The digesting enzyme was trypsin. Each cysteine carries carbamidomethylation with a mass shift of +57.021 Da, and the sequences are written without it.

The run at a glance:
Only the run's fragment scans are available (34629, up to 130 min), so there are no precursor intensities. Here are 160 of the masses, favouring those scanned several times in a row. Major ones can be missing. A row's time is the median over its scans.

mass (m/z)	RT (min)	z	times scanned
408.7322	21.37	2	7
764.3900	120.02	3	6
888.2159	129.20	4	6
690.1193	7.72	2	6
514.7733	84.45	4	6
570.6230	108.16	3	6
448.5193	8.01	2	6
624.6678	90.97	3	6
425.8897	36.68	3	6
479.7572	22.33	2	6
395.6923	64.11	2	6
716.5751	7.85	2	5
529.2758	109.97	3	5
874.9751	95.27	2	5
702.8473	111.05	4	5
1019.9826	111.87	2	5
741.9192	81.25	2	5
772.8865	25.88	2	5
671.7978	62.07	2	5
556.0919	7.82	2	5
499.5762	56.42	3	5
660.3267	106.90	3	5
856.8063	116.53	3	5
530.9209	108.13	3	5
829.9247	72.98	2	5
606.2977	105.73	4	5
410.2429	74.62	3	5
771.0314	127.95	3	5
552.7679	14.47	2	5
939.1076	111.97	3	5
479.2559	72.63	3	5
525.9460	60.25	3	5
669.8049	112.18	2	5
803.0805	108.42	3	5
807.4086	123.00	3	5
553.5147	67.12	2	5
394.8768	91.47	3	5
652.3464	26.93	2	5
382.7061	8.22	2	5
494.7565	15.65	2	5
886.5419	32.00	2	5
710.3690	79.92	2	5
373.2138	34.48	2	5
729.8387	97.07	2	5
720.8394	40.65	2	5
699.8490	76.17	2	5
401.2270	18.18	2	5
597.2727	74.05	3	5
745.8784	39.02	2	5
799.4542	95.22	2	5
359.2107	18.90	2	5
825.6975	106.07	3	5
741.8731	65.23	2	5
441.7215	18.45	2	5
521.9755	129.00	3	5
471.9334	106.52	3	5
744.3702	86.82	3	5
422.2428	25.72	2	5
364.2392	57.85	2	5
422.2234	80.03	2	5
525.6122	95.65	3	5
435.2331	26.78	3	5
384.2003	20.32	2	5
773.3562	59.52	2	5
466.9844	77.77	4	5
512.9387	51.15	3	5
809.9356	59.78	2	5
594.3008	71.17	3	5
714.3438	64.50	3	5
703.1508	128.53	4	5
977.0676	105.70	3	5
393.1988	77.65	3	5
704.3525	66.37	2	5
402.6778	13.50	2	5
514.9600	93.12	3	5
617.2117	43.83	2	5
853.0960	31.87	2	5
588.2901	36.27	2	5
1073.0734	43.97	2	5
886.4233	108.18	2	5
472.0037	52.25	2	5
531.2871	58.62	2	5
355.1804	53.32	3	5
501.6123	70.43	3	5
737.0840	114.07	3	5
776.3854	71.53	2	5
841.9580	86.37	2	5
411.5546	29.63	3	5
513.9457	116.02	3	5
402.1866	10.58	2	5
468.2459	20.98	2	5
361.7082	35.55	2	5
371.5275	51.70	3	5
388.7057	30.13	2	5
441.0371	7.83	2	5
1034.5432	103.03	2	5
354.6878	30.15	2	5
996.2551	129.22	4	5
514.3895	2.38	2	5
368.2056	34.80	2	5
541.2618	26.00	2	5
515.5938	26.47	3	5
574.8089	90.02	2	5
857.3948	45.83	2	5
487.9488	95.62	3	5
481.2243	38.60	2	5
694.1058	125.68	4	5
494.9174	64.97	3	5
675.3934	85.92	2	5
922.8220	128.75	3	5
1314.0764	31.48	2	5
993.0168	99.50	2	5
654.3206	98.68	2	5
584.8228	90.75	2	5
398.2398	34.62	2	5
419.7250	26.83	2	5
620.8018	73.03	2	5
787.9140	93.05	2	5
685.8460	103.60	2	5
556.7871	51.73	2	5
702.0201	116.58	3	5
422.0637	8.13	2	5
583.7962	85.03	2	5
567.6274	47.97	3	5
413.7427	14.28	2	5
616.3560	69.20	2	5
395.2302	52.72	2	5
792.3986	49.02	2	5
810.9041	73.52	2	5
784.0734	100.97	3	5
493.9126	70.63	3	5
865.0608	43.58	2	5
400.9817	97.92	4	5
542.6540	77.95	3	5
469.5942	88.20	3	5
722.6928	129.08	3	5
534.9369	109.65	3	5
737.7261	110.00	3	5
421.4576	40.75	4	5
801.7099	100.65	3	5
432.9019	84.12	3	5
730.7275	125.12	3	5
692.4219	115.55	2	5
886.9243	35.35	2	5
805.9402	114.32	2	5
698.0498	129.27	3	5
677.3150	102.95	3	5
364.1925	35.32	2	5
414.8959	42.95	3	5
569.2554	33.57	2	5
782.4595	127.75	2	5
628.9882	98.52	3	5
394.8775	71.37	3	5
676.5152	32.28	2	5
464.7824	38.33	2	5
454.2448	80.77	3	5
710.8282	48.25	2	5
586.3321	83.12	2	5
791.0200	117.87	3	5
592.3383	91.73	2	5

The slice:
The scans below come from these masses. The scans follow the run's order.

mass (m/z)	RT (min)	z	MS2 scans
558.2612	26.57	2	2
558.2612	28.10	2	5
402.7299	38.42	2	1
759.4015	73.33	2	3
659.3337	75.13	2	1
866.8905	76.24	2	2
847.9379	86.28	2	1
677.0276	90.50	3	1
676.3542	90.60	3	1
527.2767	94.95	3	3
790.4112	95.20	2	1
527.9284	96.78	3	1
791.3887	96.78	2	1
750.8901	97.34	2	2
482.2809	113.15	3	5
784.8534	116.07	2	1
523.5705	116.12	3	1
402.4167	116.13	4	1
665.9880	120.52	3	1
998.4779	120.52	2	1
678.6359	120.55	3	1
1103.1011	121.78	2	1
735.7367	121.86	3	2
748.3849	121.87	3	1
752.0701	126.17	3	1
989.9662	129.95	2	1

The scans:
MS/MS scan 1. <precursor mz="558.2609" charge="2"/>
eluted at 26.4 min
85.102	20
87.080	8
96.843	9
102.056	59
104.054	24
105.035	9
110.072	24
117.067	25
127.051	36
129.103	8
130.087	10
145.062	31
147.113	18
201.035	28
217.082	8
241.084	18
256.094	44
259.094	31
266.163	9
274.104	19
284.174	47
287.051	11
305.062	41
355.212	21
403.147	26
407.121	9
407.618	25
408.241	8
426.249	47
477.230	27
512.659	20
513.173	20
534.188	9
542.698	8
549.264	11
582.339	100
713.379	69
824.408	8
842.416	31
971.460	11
Proposed peptide: GSEEMGVAAHK - confident
Annotated peaks: 147.11 -> y1; 284.17 -> y2; 355.21 -> y3; 426.25 -> y4; 582.34 -> y6; 713.38 -> y7; 842.42 -> y8; 971.46 -> y9; 145.06 -> b2; 274.10 -> b3; 403.15 -> b4; 534.19 -> b5; 129.10 -> y1-H2O; 130.09 -> y1-NH3; 266.16 -> y2-H2O; 824.41 -> y8-H2O; 477.23 -> y9-H2O²⁺; 127.05 -> b2-H2O; 256.09 -> b3-H2O; 117.07 -> a2; 549.26 -> p-H2O²⁺; 217.08 -> int SE; 241.08 -> int EE-H2O; 259.09 -> int EE; 102.06 -> imm. E; 104.05 -> imm. M; 110.07 -> imm. H

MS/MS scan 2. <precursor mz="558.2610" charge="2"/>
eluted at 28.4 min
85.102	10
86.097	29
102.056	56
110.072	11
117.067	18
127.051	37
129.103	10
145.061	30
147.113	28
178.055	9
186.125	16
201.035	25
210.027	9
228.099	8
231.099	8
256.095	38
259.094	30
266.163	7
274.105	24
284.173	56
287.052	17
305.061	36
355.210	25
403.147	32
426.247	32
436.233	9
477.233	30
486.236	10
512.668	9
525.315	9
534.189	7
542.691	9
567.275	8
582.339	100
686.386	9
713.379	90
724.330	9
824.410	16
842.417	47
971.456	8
Same precursor as scan 1, but 2 min later. Recurring here: scan 1's y1, y2, y3, y4, y6, y7, y8 and y9.
Proposed peptide: GSEEMGVAAHK - confident
Annotated peaks: 147.11 -> y1; 284.17 -> y2; 355.21 -> y3; 426.25 -> y4; 525.32 -> y5; 582.34 -> y6; 713.38 -> y7; 842.42 -> y8; 971.46 -> y9; 486.24 -> y9²⁺; 145.06 -> b2; 274.11 -> b3; 403.15 -> b4; 534.19 -> b5; 129.10 -> y1-H2O; 266.16 -> y2-H2O; 824.41 -> y8-H2O; 477.23 -> y9-H2O²⁺; 127.05 -> b2-H2O; 256.10 -> b3-H2O; 117.07 -> a2; 231.10 -> int EE-CO; 259.09 -> int EE; 102.06 -> imm. E; 110.07 -> imm. H

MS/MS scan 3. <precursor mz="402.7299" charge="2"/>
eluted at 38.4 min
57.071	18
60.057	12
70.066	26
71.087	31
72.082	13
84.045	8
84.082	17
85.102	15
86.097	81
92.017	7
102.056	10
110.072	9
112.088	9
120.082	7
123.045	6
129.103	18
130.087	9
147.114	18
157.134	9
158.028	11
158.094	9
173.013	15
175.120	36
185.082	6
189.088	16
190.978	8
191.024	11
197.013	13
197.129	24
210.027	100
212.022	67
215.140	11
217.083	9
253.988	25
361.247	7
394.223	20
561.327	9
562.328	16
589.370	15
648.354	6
Proposed peptide: RSMAIAR - likely
Annotated peaks: 175.12 -> y1; 561.33 -> y5; 648.35 -> y6; 158.09 -> y1-NH3; 394.22 -> p-NH3²⁺; 86.10 -> imm. L/I; 112.09 -> imm. R-NH3

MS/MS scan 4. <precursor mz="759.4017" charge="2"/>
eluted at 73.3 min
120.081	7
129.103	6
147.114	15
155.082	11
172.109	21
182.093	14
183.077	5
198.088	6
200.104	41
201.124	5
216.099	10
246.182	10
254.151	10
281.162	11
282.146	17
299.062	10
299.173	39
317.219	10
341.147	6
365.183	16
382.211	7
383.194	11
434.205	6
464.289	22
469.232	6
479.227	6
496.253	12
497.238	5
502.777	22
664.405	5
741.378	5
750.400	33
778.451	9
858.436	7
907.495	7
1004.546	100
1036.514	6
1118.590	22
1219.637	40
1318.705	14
Proposed peptide: QAVTNPENTVFAVK - confident
Annotated peaks: 147.11 -> y1; 246.18 -> y2; 317.22 -> y3; 464.29 -> y4; 664.41 -> y6; 778.45 -> y7; 907.50 -> y8; 1004.55 -> y9; 502.78 -> y9²⁺; 1118.59 -> y10; 1219.64 -> y11; 1318.71 -> y12; 200.10 -> b2; 299.17 -> b3; 129.10 -> y1-H2O; 182.09 -> b2-H2O; 183.08 -> b2-NH3; 281.16 -> b3-H2O; 282.15 -> b3-NH3; 382.21 -> b4-H2O; 383.19 -> b4-NH3; 496.25 -> b5-H2O; 497.24 -> b5-NH3; 1036.51 -> b10-H2O; 172.11 -> a2; 750.40 -> p-H2O²⁺; 198.09 -> int TN-H2O; 201.12 -> int VT; 216.10 -> int TN; 341.15 -> int NPE; 120.08 -> imm. F

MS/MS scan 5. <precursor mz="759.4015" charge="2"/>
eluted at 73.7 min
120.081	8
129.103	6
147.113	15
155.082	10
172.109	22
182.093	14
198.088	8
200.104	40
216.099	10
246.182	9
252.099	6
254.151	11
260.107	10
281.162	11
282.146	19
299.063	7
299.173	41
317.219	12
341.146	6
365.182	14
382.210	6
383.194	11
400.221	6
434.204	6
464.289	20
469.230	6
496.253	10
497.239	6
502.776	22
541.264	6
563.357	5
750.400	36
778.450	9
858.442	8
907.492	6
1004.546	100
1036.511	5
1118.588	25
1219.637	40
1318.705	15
Same precursor as scan 4 and at about the same time. The peaks in common include that scan's y4, y7, y8, y9, y9²⁺, y10, y11 and y12.
Proposed peptide: QAVTNPENTVFAVK - confident
Annotated peaks: 147.11 -> y1; 246.18 -> y2; 317.22 -> y3; 464.29 -> y4; 563.36 -> y5; 778.45 -> y7; 907.49 -> y8; 1004.55 -> y9; 502.78 -> y9²⁺; 1118.59 -> y10; 1219.64 -> y11; 1318.71 -> y12; 200.10 -> b2; 299.17 -> b3; 400.22 -> b4; 129.10 -> y1-H2O; 182.09 -> b2-H2O; 281.16 -> b3-H2O; 282.15 -> b3-NH3; 382.21 -> b4-H2O; 383.19 -> b4-NH3; 496.25 -> b5-H2O; 497.24 -> b5-NH3; 1036.51 -> b10-H2O; 172.11 -> a2; 750.40 -> p-H2O²⁺; 198.09 -> int TN-H2O; 216.10 -> int TN; 341.15 -> int NPE; 541.26 -> int PENTV; 120.08 -> imm. F

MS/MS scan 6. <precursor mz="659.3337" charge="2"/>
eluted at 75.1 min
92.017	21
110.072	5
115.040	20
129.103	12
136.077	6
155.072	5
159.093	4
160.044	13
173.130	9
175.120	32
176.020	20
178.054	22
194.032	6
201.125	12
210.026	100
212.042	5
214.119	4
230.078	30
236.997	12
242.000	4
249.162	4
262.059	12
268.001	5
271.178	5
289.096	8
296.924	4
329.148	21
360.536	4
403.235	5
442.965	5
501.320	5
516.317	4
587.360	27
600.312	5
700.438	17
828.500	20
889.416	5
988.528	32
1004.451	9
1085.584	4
Proposed peptide: NDVCQIALVER as its M+1 isotope - confident
Annotated peaks: 175.12 -> y1; 403.24 -> y3; 516.32 -> y4; 587.36 -> y5; 700.44 -> y6; 828.50 -> y7; 988.53 -> y8; 230.08 -> b2; 329.15 -> b3

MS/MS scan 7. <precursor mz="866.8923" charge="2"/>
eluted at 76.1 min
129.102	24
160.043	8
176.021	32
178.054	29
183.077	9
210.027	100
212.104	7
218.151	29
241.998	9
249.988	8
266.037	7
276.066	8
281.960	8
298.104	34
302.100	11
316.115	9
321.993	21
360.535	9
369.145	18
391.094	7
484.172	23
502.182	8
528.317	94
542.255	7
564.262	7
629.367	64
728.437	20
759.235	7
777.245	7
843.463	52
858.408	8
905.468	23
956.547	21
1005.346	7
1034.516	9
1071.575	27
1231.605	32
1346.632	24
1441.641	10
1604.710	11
Proposed peptide: EADADCDLDVTPNVAK - confident
Annotated peaks: 218.15 -> y2; 528.32 -> y5; 629.37 -> y6; 728.44 -> y7; 843.46 -> y8; 956.55 -> y9; 1071.58 -> y10; 1231.61 -> y11; 1346.63 -> y12; 316.12 -> b3; 502.18 -> b5; 777.25 -> b7; 1005.35 -> b9; 129.10 -> y1-H2O; 183.08 -> b2-H2O; 298.10 -> b3-H2O; 369.15 -> b4-H2O; 484.17 -> b5-H2O; 759.24 -> b7-H2O; 212.10 -> int PN; 276.07 -> int DC; 302.10 -> int DAD; 391.09 -> int DCD

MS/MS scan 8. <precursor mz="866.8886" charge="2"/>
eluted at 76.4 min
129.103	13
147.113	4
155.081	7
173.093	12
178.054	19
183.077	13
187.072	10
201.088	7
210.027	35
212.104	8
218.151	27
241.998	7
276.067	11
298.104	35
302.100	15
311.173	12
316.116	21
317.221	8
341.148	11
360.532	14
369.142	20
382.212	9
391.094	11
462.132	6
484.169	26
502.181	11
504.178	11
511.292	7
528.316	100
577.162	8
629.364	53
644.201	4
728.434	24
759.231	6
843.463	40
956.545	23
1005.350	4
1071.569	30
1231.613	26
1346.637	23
The same precursor as scan 7 and at about the same time. Recurring here: that scan's y5, y6, y7, y8, y9, y10, y11 and y12.
Proposed peptide: EADADCDLDVTPNVAK - confident
Annotated peaks: 147.11 -> y1; 218.15 -> y2; 317.22 -> y3; 528.32 -> y5; 629.36 -> y6; 728.43 -> y7; 843.46 -> y8; 956.55 -> y9; 1071.57 -> y10; 1231.61 -> y11; 1346.64 -> y12; 201.09 -> b2; 316.12 -> b3; 502.18 -> b5; 1005.35 -> b9; 129.10 -> y1-H2O; 511.29 -> y5-NH3; 183.08 -> b2-H2O; 298.10 -> b3-H2O; 369.14 -> b4-H2O; 484.17 -> b5-H2O; 644.20 -> b6-H2O; 759.23 -> b7-H2O; 173.09 -> a2; 187.07 -> int AD; 212.10 -> int PN; 276.07 -> int DC; 302.10 -> int DAD; 311.17 -> int PNV; 382.21 -> int PNVA; 391.09 -> int DCD; 462.13 -> int DADC; 504.18 -> int DCDL

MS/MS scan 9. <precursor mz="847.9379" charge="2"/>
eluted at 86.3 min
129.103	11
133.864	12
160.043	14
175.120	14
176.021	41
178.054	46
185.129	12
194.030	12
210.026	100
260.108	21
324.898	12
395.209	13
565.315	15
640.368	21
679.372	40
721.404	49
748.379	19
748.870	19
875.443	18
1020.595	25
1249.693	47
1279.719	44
Proposed peptide: VCNATQSLVGVGIGYR as its M+1 isotope - probable
Annotated peaks: 175.12 -> y1; 395.21 -> y3; 565.32 -> y5; 721.40 -> y7; 1020.60 -> y10; 1249.69 -> y12; 260.11 -> b2

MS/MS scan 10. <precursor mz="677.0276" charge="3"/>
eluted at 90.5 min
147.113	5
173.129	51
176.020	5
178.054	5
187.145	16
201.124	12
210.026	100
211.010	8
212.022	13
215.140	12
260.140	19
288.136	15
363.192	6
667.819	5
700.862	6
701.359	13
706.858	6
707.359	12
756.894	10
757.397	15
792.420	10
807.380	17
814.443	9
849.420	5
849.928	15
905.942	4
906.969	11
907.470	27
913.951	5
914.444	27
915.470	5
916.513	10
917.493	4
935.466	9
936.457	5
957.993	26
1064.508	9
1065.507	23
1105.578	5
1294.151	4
Proposed peptide: ITGELIASHGLKPDEYQR as its M+2 isotope - probable
Annotated peaks: 807.38 -> y6; 935.47 -> y7; 1105.58 -> y9; 700.86 -> y12²⁺; 757.40 -> y13²⁺; 906.97 -> y16²⁺; 215.14 -> b2; 187.15 -> a2; 701.36 -> y12²⁺ isotope; 907.47 -> y16²⁺ isotope

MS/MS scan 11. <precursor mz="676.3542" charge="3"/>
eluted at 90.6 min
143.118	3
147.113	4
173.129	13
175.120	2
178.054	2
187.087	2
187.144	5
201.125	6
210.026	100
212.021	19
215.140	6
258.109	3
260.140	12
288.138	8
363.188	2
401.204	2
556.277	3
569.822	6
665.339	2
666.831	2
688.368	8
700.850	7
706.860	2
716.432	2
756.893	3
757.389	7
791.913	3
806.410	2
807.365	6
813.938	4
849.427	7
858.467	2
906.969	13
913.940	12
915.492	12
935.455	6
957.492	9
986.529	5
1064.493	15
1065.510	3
Proposed peptide: ITGELIASHGLKPDEYQR - confident
Annotated peaks: 175.12 -> y1; 807.37 -> y6; 935.46 -> y7; 665.34 -> y11²⁺; 700.85 -> y12²⁺; 757.39 -> y13²⁺; 813.94 -> y14²⁺; 906.97 -> y16²⁺; 957.49 -> y17²⁺; 215.14 -> b2; 401.20 -> b4; 187.14 -> a2

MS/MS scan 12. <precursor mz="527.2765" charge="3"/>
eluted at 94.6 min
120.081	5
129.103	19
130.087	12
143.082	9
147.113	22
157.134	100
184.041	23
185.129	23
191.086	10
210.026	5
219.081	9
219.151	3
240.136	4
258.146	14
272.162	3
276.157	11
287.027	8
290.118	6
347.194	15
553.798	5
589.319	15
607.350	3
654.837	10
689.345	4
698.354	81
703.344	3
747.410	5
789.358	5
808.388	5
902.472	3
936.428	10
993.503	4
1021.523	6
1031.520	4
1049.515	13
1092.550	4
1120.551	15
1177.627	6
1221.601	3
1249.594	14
Proposed peptide: AISMAIDRDFIAEK - confident
Annotated peaks: 147.11 -> y1; 276.16 -> y2; 347.19 -> y3; 607.35 -> y5; 993.50 -> y8; 553.80 -> y9²⁺; 1177.63 -> y10; 589.32 -> y10²⁺; 654.84 -> y11²⁺; 698.35 -> y12²⁺; 185.13 -> b2; 272.16 -> b3; 1120.55 -> b10; 129.10 -> y1-H2O; 130.09 -> y1-NH3; 258.15 -> y2-H2O; 689.35 -> y12-H2O²⁺; 157.13 -> a2; 1092.55 -> a10; 191.09 -> int SM-CO; 219.08 -> int SM; 290.12 -> int SMA; 120.08 -> imm. F

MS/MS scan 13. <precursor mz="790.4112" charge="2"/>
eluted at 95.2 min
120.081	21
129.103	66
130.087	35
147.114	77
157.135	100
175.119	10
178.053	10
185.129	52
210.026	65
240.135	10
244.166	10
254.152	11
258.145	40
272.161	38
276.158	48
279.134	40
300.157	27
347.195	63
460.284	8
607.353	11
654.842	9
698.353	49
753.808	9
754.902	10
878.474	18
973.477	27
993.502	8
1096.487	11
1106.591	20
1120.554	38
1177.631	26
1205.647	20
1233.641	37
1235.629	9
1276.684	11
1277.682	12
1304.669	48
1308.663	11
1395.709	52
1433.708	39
The same neutral mass as scan 12, in a different charge state. Recurring here: that scan's y1, y2, y3, y5, y8, y10, y11²⁺ and y12²⁺.
Proposed peptide: AISMAIDRDFIAEK - confident
Annotated peaks: 147.11 -> y1; 276.16 -> y2; 347.20 -> y3; 460.28 -> y4; 607.35 -> y5; 878.47 -> y7; 993.50 -> y8; 1106.59 -> y9; 1177.63 -> y10; 1308.66 -> y11; 654.84 -> y11²⁺; 1395.71 -> y12; 698.35 -> y12²⁺; 754.90 -> y13²⁺; 185.13 -> b2; 272.16 -> b3; 973.48 -> b9; 1120.55 -> b10; 1233.64 -> b11; 1304.67 -> b12; 1433.71 -> b13; 129.10 -> y1-H2O; 130.09 -> y1-NH3; 258.15 -> y2-H2O; 254.15 -> b3-H2O; 157.14 -> a2; 244.17 -> a3; 1205.65 -> a11; 1276.68 -> a12; 300.16 -> int AID; 120.08 -> imm. F; 1277.68 -> a12 isotope

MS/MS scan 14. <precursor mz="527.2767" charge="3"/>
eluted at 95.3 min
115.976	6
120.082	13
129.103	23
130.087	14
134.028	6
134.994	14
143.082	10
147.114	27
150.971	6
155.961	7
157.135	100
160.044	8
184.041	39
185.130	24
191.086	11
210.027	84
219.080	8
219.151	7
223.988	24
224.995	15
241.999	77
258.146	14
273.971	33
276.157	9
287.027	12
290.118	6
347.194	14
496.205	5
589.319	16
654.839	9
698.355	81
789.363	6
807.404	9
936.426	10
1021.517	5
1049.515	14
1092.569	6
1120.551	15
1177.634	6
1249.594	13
Same neutral mass as scan 13, at another charge and at about the same time. The peaks in common include scan 13's b2, b10, y1, y2, y3, y10, y11²⁺ and y12²⁺.
Proposed peptide: AISMAIDRDFIAEK - confident
Annotated peaks: 147.11 -> y1; 276.16 -> y2; 347.19 -> y3; 1177.63 -> y10; 589.32 -> y10²⁺; 654.84 -> y11²⁺; 698.36 -> y12²⁺; 185.13 -> b2; 1120.55 -> b10; 129.10 -> y1-H2O; 130.09 -> y1-NH3; 258.15 -> y2-H2O; 157.14 -> a2; 191.09 -> int SM-CO; 219.08 -> int SM; 290.12 -> int SMA; 120.08 -> imm. F

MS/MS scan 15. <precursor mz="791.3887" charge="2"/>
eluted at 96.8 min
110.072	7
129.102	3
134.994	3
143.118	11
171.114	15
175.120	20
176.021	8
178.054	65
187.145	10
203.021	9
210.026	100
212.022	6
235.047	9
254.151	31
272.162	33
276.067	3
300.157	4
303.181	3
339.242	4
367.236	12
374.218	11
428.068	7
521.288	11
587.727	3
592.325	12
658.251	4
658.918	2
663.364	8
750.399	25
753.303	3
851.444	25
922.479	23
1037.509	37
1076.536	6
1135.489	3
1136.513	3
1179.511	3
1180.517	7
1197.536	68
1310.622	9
Proposed peptide: GLTICDATSAAFAQR - confident
Annotated peaks: 175.12 -> y1; 303.18 -> y2; 374.22 -> y3; 521.29 -> y4; 592.33 -> y5; 663.36 -> y6; 750.40 -> y7; 851.44 -> y8; 922.48 -> y9; 1037.51 -> y10; 1197.54 -> y11; 1310.62 -> y12; 171.11 -> b2; 272.16 -> b3; 1180.52 -> y11-NH3; 254.15 -> b3-H2O; 367.24 -> b4-H2O; 143.12 -> a2; 276.07 -> int CD

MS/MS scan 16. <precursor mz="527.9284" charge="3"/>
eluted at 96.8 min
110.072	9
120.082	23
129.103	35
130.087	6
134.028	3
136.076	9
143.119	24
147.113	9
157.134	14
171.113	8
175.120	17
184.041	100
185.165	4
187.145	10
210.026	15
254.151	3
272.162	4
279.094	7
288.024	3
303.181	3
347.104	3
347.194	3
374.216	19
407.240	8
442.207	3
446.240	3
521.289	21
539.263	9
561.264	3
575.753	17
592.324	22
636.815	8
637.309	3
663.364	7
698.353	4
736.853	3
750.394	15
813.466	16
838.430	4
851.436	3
Same neutral mass as scan 15, at another charge and at about the same time. Recurring here: scan 15's y1, y2, y3, y4, y5, y6, y7 and y8.
Proposed peptide: GLTICDATSAAFAQR - confident
Annotated peaks: 175.12 -> y1; 303.18 -> y2; 374.22 -> y3; 521.29 -> y4; 592.32 -> y5; 663.36 -> y6; 750.39 -> y7; 851.44 -> y8; 171.11 -> b2; 272.16 -> b3; 254.15 -> b3-H2O; 143.12 -> a2; 347.10 -> int CDA; 120.08 -> imm. F

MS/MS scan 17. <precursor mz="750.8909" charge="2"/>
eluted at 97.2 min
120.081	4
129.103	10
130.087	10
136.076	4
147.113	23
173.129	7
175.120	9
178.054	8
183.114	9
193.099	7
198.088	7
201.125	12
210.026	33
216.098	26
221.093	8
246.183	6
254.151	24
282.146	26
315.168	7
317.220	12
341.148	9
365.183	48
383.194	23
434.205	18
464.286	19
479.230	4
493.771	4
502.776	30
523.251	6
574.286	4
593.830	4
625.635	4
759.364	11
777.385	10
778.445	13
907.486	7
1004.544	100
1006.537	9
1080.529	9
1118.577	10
Relative to scan 5, this peptide measures about 17.02 Da lighter. Shared peaks include scan 5's y2, y3, y4, y7, y8, y9, y9²⁺ and y10. Moved by the same mass: that scan's b3 to 282.15, b4 to 383.19.
Proposed peptide: [Gln->pyro-Glu]-QAVTNPENTVFAVK - confident
Annotated peaks: 147.11 -> y1; 246.18 -> y2; 317.22 -> y3; 464.29 -> y4; 778.45 -> y7; 907.49 -> y8; 1004.54 -> y9; 502.78 -> y9²⁺; 1118.58 -> y10; 282.15 -> b3; 383.19 -> b4; 129.10 -> y1-H2O; 130.09 -> y1-NH3; 493.77 -> y9-H2O²⁺; 365.18 -> b4-H2O; 479.23 -> b5-H2O; 254.15 -> a3; 173.13 -> int VT-CO; 183.11 -> int VT-H2O; 198.09 -> int TN-H2O; 201.13 -> int VT; 216.10 -> int TN; 315.17 -> int VTN; 341.15 -> int NPE; 120.08 -> imm. F

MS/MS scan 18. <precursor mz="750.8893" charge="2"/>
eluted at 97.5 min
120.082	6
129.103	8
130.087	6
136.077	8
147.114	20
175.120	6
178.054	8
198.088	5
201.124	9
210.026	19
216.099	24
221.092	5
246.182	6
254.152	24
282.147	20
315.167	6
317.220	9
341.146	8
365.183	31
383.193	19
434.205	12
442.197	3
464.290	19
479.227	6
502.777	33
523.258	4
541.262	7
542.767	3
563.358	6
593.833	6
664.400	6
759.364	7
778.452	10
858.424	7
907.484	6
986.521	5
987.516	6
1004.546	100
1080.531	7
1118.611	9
Same precursor as scan 17 and at about the same time. Shared peaks include scan 17's y1, y2, y3, y4, y7, y8, y9 and y9²⁺.
Proposed peptide: [Gln->pyro-Glu]-QAVTNPENTVFAVK - confident
Annotated peaks: 147.11 -> y1; 246.18 -> y2; 317.22 -> y3; 464.29 -> y4; 563.36 -> y5; 664.40 -> y6; 778.45 -> y7; 907.48 -> y8; 1004.55 -> y9; 502.78 -> y9²⁺; 282.15 -> b3; 383.19 -> b4; 129.10 -> y1-H2O; 130.09 -> y1-NH3; 987.52 -> y9-NH3; 365.18 -> b4-H2O; 479.23 -> b5-H2O; 254.15 -> a3; 198.09 -> int TN-H2O; 201.12 -> int VT; 216.10 -> int TN; 315.17 -> int VTN; 341.15 -> int NPE; 442.20 -> int TNPE; 541.26 -> int PENTV; 120.08 -> imm. F

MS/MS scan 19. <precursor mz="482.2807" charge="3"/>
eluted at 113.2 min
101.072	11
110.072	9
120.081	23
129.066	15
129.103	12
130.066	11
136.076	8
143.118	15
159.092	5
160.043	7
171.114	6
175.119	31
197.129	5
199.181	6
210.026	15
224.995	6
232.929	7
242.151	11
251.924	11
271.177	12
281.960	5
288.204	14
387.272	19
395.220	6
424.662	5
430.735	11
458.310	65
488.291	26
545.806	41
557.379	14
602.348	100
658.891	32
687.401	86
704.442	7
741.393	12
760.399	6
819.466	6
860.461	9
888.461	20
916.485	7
Proposed peptide: AGLLDRDFVAVIR - confident
Annotated peaks: 175.12 -> y1; 288.20 -> y2; 387.27 -> y3; 458.31 -> y4; 557.38 -> y5; 704.44 -> y6; 488.29 -> y8²⁺; 545.81 -> y9²⁺; 602.35 -> y10²⁺; 658.89 -> y11²⁺; 687.40 -> y12²⁺; 129.07 -> b2; 242.15 -> b3; 741.39 -> b7; 888.46 -> b8; 271.18 -> y2-NH3; 101.07 -> a2; 860.46 -> a8; 143.12 -> int GL-CO; 171.11 -> int GL; 120.08 -> imm. F

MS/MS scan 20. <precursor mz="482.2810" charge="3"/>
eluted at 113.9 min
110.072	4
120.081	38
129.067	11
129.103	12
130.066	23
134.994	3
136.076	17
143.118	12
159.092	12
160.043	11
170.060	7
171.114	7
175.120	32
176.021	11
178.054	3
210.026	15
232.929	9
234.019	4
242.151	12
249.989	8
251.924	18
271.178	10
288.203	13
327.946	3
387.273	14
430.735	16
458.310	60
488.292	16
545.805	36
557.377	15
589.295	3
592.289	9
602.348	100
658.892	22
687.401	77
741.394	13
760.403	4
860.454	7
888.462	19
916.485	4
The same precursor as scan 19. The peaks in common include scan 19's y3, y4, y5, y8²⁺, y9²⁺, y10²⁺, y11²⁺ and y12²⁺.
Proposed peptide: AGLLDRDFVAVIR - confident
Annotated peaks: 175.12 -> y1; 288.20 -> y2; 387.27 -> y3; 458.31 -> y4; 557.38 -> y5; 488.29 -> y8²⁺; 545.81 -> y9²⁺; 602.35 -> y10²⁺; 658.89 -> y11²⁺; 687.40 -> y12²⁺; 129.07 -> b2; 242.15 -> b3; 741.39 -> b7; 888.46 -> b8; 271.18 -> y2-NH3; 143.12 -> int GL-CO; 171.11 -> int GL; 120.08 -> imm. F

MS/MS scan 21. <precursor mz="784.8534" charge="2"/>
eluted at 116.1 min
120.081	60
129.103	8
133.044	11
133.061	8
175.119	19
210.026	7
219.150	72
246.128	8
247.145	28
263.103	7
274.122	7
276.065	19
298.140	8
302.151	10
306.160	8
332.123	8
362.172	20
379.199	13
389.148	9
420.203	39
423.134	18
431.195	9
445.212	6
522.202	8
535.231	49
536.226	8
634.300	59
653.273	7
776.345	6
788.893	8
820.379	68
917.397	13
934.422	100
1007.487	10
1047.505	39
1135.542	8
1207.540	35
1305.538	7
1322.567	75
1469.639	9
Proposed peptide: VFDCLNWVDNMR - confident
Annotated peaks: 175.12 -> y1; 306.16 -> y2; 420.20 -> y3; 535.23 -> y4; 634.30 -> y5; 820.38 -> y6; 934.42 -> y7; 1047.51 -> y8; 1207.54 -> y9; 1322.57 -> y10; 1469.64 -> y11; 247.15 -> b2; 362.17 -> b3; 522.20 -> b4; 1305.54 -> y10-NH3; 653.27 -> y10-NH3²⁺; 917.40 -> b7-H2O; 219.15 -> a2; 776.35 -> p-NH3²⁺; 246.13 -> int CL-CO; 263.10 -> int FD; 274.12 -> int CL; 276.07 -> int DC; 389.15 -> int DCL; 423.13 -> int FDC; 120.08 -> imm. F; 133.04 -> imm. C(cam)

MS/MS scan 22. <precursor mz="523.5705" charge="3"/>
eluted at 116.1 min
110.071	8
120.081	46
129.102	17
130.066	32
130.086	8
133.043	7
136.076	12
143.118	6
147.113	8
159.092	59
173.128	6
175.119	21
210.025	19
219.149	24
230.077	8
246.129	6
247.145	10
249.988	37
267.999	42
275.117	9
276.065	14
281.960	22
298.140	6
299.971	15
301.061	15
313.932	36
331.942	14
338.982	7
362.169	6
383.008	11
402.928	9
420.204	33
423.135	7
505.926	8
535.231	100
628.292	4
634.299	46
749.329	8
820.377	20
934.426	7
Same neutral mass as scan 21, at another charge and at about the same time. The peaks in common include that scan's b2, b3, y1, y3, y4, y5, y6 and y7.
Proposed peptide: VFDCLNWVDNMR - confident
Annotated peaks: 175.12 -> y1; 420.20 -> y3; 535.23 -> y4; 634.30 -> y5; 820.38 -> y6; 934.43 -> y7; 247.15 -> b2; 362.17 -> b3; 749.33 -> b6; 219.15 -> a2; 230.08 -> int DN; 276.07 -> int DC; 423.14 -> int FDC; 120.08 -> imm. F; 133.04 -> imm. C(cam); 159.09 -> imm. W

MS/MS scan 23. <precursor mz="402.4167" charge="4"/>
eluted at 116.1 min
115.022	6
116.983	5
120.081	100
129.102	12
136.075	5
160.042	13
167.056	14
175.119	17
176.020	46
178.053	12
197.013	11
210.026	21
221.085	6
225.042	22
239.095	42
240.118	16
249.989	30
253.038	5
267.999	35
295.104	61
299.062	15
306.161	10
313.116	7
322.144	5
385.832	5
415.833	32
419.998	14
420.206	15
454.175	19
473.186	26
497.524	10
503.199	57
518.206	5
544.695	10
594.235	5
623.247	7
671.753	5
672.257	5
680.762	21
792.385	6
Relative to scan 21, this peptide measures about 37.95 Da heavier. Shared peaks include that scan's y1, y2 and y3. Shifted by that mass: that scan's y5 to 672.26.
Proposed peptide: VFDCLNWVDNMR with a calcium ion in place of two protons (+37.947 Da) (unlocalised) - likely
Annotated peaks: 175.12 -> y1; 306.16 -> y2; 420.21 -> y3; 672.26 -> y5; 623.25 -> y9²⁺; 680.76 -> y10²⁺; 671.75 -> y10-H2O²⁺; 120.08 -> imm. F

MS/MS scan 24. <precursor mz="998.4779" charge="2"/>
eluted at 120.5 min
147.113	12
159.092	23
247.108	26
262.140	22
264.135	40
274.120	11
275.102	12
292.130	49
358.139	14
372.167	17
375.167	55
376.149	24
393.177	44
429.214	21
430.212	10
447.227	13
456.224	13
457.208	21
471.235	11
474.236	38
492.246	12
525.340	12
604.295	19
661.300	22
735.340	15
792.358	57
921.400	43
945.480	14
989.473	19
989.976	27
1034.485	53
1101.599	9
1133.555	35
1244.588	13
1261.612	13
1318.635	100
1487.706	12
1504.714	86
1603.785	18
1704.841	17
Proposed peptide: QYTVWGQVIEGMENVDK - confident
Annotated peaks: 147.11 -> y1; 262.14 -> y2; 604.30 -> y5; 792.36 -> y7; 921.40 -> y8; 1034.49 -> y9; 1133.56 -> y10; 1318.64 -> y12; 1504.71 -> y13; 1603.79 -> y14; 1704.84 -> y15; 292.13 -> b2; 393.18 -> b3; 492.25 -> b4; 274.12 -> b2-H2O; 275.10 -> b2-NH3; 375.17 -> b3-H2O; 376.15 -> b3-NH3; 474.24 -> b4-H2O; 661.30 -> b5-NH3; 1244.59 -> b11-NH3; 264.14 -> a2; 989.47 -> p-H2O²⁺; 989.98 -> p-NH3²⁺; 372.17 -> int WGQ; 471.24 -> int VWGQ; 159.09 -> imm. W

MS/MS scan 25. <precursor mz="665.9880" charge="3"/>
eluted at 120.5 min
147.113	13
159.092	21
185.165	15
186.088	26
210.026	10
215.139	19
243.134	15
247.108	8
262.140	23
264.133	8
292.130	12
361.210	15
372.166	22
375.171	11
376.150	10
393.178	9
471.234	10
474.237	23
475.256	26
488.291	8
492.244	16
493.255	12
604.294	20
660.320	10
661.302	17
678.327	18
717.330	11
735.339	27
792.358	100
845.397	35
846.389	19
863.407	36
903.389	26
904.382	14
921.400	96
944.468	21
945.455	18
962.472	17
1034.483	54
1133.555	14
The same neutral mass as scan 24, at another charge and at about the same time. Shared peaks include that scan's b4, y1, y2, y5, y7, y8, y9 and y10.
Proposed peptide: QYTVWGQVIEGMENVDK - confident
Annotated peaks: 147.11 -> y1; 262.14 -> y2; 361.21 -> y3; 475.26 -> y4; 604.29 -> y5; 792.36 -> y7; 921.40 -> y8; 1034.48 -> y9; 1133.56 -> y10; 292.13 -> b2; 393.18 -> b3; 492.24 -> b4; 678.33 -> b5; 863.41 -> b7; 962.47 -> b8; 903.39 -> y8-H2O; 904.38 -> y8-NH3; 375.17 -> b3-H2O; 376.15 -> b3-NH3; 474.24 -> b4-H2O; 661.30 -> b5-NH3; 717.33 -> b6-H2O; 845.40 -> b7-H2O; 944.47 -> b8-H2O; 945.46 -> b8-NH3; 264.13 -> a2; 660.32 -> p-NH3³⁺; 186.09 -> int GQ; 215.14 -> int IE-CO; 243.13 -> int IE; 372.17 -> int WGQ; 471.23 -> int VWGQ; 159.09 -> imm. W

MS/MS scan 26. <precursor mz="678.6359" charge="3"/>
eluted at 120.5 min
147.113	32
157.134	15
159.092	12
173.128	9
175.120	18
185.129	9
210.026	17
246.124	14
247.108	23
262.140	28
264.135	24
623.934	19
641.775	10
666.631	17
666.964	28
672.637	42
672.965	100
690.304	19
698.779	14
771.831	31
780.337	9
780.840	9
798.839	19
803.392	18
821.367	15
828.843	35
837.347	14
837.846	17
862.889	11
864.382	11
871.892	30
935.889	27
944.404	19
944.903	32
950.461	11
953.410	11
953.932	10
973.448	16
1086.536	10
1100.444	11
Proposed peptide: QYTVWGQVIEGMENVDK with a calcium ion in place of two protons (+37.947 Da); the site is not settled - unlikely
Annotated peaks: 147.11 -> y1; 262.14 -> y2; 771.83 -> y13²⁺; 821.37 -> y14²⁺; 871.89 -> y15²⁺; 641.78 -> y11-NH3²⁺; 862.89 -> y15-H2O²⁺; 944.90 -> y16-NH3²⁺; 264.14 -> a2; 672.64 -> p-H2O³⁺; 672.97 -> p-NH3³⁺; 159.09 -> imm. W

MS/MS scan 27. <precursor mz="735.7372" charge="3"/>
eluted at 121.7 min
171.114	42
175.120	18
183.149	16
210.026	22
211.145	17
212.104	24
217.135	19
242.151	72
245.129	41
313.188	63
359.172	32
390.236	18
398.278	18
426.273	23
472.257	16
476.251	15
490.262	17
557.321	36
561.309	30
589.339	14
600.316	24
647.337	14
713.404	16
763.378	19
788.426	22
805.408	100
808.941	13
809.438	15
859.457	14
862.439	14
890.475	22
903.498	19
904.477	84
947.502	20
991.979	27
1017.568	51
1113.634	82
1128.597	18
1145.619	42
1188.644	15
Proposed peptide: GIAAIYPNFIQIVASQESGVK - confident
Annotated peaks: 390.24 -> y4; 647.34 -> y6; 805.41 -> y8; 904.48 -> y9; 1017.57 -> y10; 1145.62 -> y11; 808.94 -> y15²⁺; 890.48 -> y16²⁺; 171.11 -> b2; 242.15 -> b3; 313.19 -> b4; 426.27 -> b5; 589.34 -> b6; 947.50 -> b9; 1188.64 -> b11; 359.17 -> y7-NH3²⁺; 1128.60 -> y11-NH3; 398.28 -> a5; 212.10 -> int PN; 472.26 -> int PNFI; 600.32 -> int PNFIQ; 713.40 -> int PNFIQI; 809.44 -> y15²⁺ isotope

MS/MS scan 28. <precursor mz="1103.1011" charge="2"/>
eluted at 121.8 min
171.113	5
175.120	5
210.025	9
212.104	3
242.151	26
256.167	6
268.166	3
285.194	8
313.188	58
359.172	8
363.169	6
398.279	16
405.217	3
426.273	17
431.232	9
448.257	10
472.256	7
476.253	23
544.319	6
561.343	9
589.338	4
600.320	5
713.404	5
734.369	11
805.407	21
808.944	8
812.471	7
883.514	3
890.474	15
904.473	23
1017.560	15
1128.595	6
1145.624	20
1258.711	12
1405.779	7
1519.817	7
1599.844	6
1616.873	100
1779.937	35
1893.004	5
The same neutral mass as scan 27, at another charge and at about the same time. Recurring here: that scan's b5, b6, y8, y9, y10, y11, y15²⁺ and y16²⁺.
Proposed peptide: GIAAIYPNFIQIVASQESGVK - confident
Annotated peaks: 734.37 -> y7; 805.41 -> y8; 904.47 -> y9; 1017.56 -> y10; 1145.62 -> y11; 1258.71 -> y12; 1405.78 -> y13; 1519.82 -> y14; 1616.87 -> y15; 808.94 -> y15²⁺; 1779.94 -> y16; 890.47 -> y16²⁺; 1893.00 -> y17; 171.11 -> b2; 242.15 -> b3; 313.19 -> b4; 426.27 -> b5; 589.34 -> b6; 285.19 -> y3-H2O; 1128.60 -> y11-NH3; 1599.84 -> y15-NH3; 398.28 -> a5; 561.34 -> a6; 212.10 -> int PN; 256.17 -> int IAA; 359.17 -> int PNF; 472.26 -> int PNFI; 600.32 -> int PNFIQ; 713.40 -> int PNFIQI

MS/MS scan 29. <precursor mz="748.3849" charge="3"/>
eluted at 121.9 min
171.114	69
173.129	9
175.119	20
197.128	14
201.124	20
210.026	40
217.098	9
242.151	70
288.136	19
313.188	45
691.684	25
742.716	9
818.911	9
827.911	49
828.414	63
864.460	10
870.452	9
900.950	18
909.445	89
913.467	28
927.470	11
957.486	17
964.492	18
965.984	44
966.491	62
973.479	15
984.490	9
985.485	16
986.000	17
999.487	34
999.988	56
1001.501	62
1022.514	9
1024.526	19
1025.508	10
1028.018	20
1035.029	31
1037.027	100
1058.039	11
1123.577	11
Proposed peptide: no reliable match

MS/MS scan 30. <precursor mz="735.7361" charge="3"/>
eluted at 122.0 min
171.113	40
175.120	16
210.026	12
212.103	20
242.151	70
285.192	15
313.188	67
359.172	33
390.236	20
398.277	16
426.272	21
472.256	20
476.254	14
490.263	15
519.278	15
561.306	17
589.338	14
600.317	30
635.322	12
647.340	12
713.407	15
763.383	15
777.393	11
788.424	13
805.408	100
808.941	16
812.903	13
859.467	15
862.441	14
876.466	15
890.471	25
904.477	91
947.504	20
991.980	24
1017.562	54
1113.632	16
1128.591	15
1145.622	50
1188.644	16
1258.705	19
Same neutral mass as scan 28, in a different charge state and at about the same time. Shared peaks include scan 28's b6, y8, y9, y10, y11, y12, y15²⁺ and y16²⁺.
Proposed peptide: GIAAIYPNFIQIVASQESGVK - confident
Annotated peaks: 390.24 -> y4; 519.28 -> y5; 647.34 -> y6; 805.41 -> y8; 904.48 -> y9; 1017.56 -> y10; 1145.62 -> y11; 1258.71 -> y12; 808.94 -> y15²⁺; 890.47 -> y16²⁺; 171.11 -> b2; 242.15 -> b3; 313.19 -> b4; 426.27 -> b5; 589.34 -> b6; 947.50 -> b9; 1188.64 -> b11; 285.19 -> y3-H2O; 359.17 -> y7-NH3²⁺; 1128.59 -> y11-NH3; 398.28 -> a5; 212.10 -> int PN; 472.26 -> int PNFI; 600.32 -> int PNFIQ

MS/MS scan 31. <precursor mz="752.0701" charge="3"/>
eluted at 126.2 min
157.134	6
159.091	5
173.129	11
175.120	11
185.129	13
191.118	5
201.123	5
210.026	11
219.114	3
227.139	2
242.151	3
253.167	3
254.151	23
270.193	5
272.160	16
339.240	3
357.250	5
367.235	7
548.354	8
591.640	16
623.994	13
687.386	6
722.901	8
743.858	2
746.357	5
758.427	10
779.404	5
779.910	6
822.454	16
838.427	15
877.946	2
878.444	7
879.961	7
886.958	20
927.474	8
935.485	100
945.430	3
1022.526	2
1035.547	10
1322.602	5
Proposed peptide: LASIPPPGELREEMADFILR - probable
Annotated peaks: 175.12 -> y1; 548.35 -> y4; 838.43 -> y14²⁺; 886.96 -> y15²⁺; 935.49 -> y16²⁺; 1035.55 -> y18²⁺; 185.13 -> b2; 272.16 -> b3; 927.47 -> b17²⁺; 270.19 -> y2-H2O; 877.95 -> y15-H2O²⁺; 878.44 -> y15-NH3²⁺; 254.15 -> b3-H2O; 367.24 -> b4-H2O; 157.13 -> a2; 173.13 -> int SI-CO; 201.12 -> int SI

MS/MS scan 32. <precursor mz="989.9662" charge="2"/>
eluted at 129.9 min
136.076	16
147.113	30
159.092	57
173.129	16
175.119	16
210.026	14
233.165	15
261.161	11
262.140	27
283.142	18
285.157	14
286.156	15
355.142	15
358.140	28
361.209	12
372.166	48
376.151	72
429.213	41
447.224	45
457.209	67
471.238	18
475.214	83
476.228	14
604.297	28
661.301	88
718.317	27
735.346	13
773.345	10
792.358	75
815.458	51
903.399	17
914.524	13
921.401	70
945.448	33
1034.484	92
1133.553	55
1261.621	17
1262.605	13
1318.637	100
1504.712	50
Compared with scan 24, the neutral mass is about 17.02 Da lighter. Shared peaks include scan 24's y2, y5, y7, y8, y9, y10, y12 and y13. Moved by the same mass: scan 24's b3 to 376.15.
Proposed peptide: [Gln->pyro-Glu]-QYTVWGQVIEGMENVDK - confident
Annotated peaks: 147.11 -> y1; 262.14 -> y2; 361.21 -> y3; 604.30 -> y5; 792.36 -> y7; 921.40 -> y8; 1034.48 -> y9; 1133.55 -> y10; 1261.62 -> y11; 1318.64 -> y12; 1504.71 -> y13; 376.15 -> b3; 661.30 -> b5; 718.32 -> b6; 945.45 -> b8; 358.14 -> b3-H2O; 457.21 -> b4-H2O; 285.16 -> int GQV; 286.16 -> int VW; 372.17 -> int WGQ; 471.24 -> int VWGQ; 136.08 -> imm. Y; 159.09 -> imm. W

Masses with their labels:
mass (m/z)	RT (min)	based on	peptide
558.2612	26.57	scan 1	GSEEMGVAAHK
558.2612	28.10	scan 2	GSEEMGVAAHK
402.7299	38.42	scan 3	RSMAIAR (uncertain)
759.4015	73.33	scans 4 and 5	QAVTNPENTVFAVK
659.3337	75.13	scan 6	NDVCQIALVER as its M+1 isotope
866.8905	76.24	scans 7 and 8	EADADCDLDVTPNVAK
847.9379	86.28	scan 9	VCNATQSLVGVGIGYR as its M+1 isotope
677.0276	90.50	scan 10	ITGELIASHGLKPDEYQR as its M+2 isotope
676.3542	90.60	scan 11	ITGELIASHGLKPDEYQR
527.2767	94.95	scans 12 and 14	AISMAIDRDFIAEK
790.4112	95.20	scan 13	AISMAIDRDFIAEK
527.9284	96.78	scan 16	GLTICDATSAAFAQR
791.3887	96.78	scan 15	GLTICDATSAAFAQR
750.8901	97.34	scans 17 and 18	[Gln->pyro-Glu]-QAVTNPENTVFAVK
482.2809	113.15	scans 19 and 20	AGLLDRDFVAVIR
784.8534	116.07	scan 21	VFDCLNWVDNMR
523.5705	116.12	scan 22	VFDCLNWVDNMR
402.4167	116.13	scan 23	VFDCLNWVDNMR with a calcium ion in place of two protons (+37.947 Da) (unlocalised) (uncertain)
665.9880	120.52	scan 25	QYTVWGQVIEGMENVDK
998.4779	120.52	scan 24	QYTVWGQVIEGMENVDK
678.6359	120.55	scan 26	QYTVWGQVIEGMENVDK with a calcium ion in place of two protons (+37.947 Da) (unlocalised) (only a guess)
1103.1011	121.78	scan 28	GIAAIYPNFIQIVASQESGVK
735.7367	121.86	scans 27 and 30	GIAAIYPNFIQIVASQESGVK
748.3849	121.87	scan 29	unknown
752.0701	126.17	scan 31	LASIPPPGELREEMADFILR
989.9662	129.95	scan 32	[Gln->pyro-Glu]-QYTVWGQVIEGMENVDK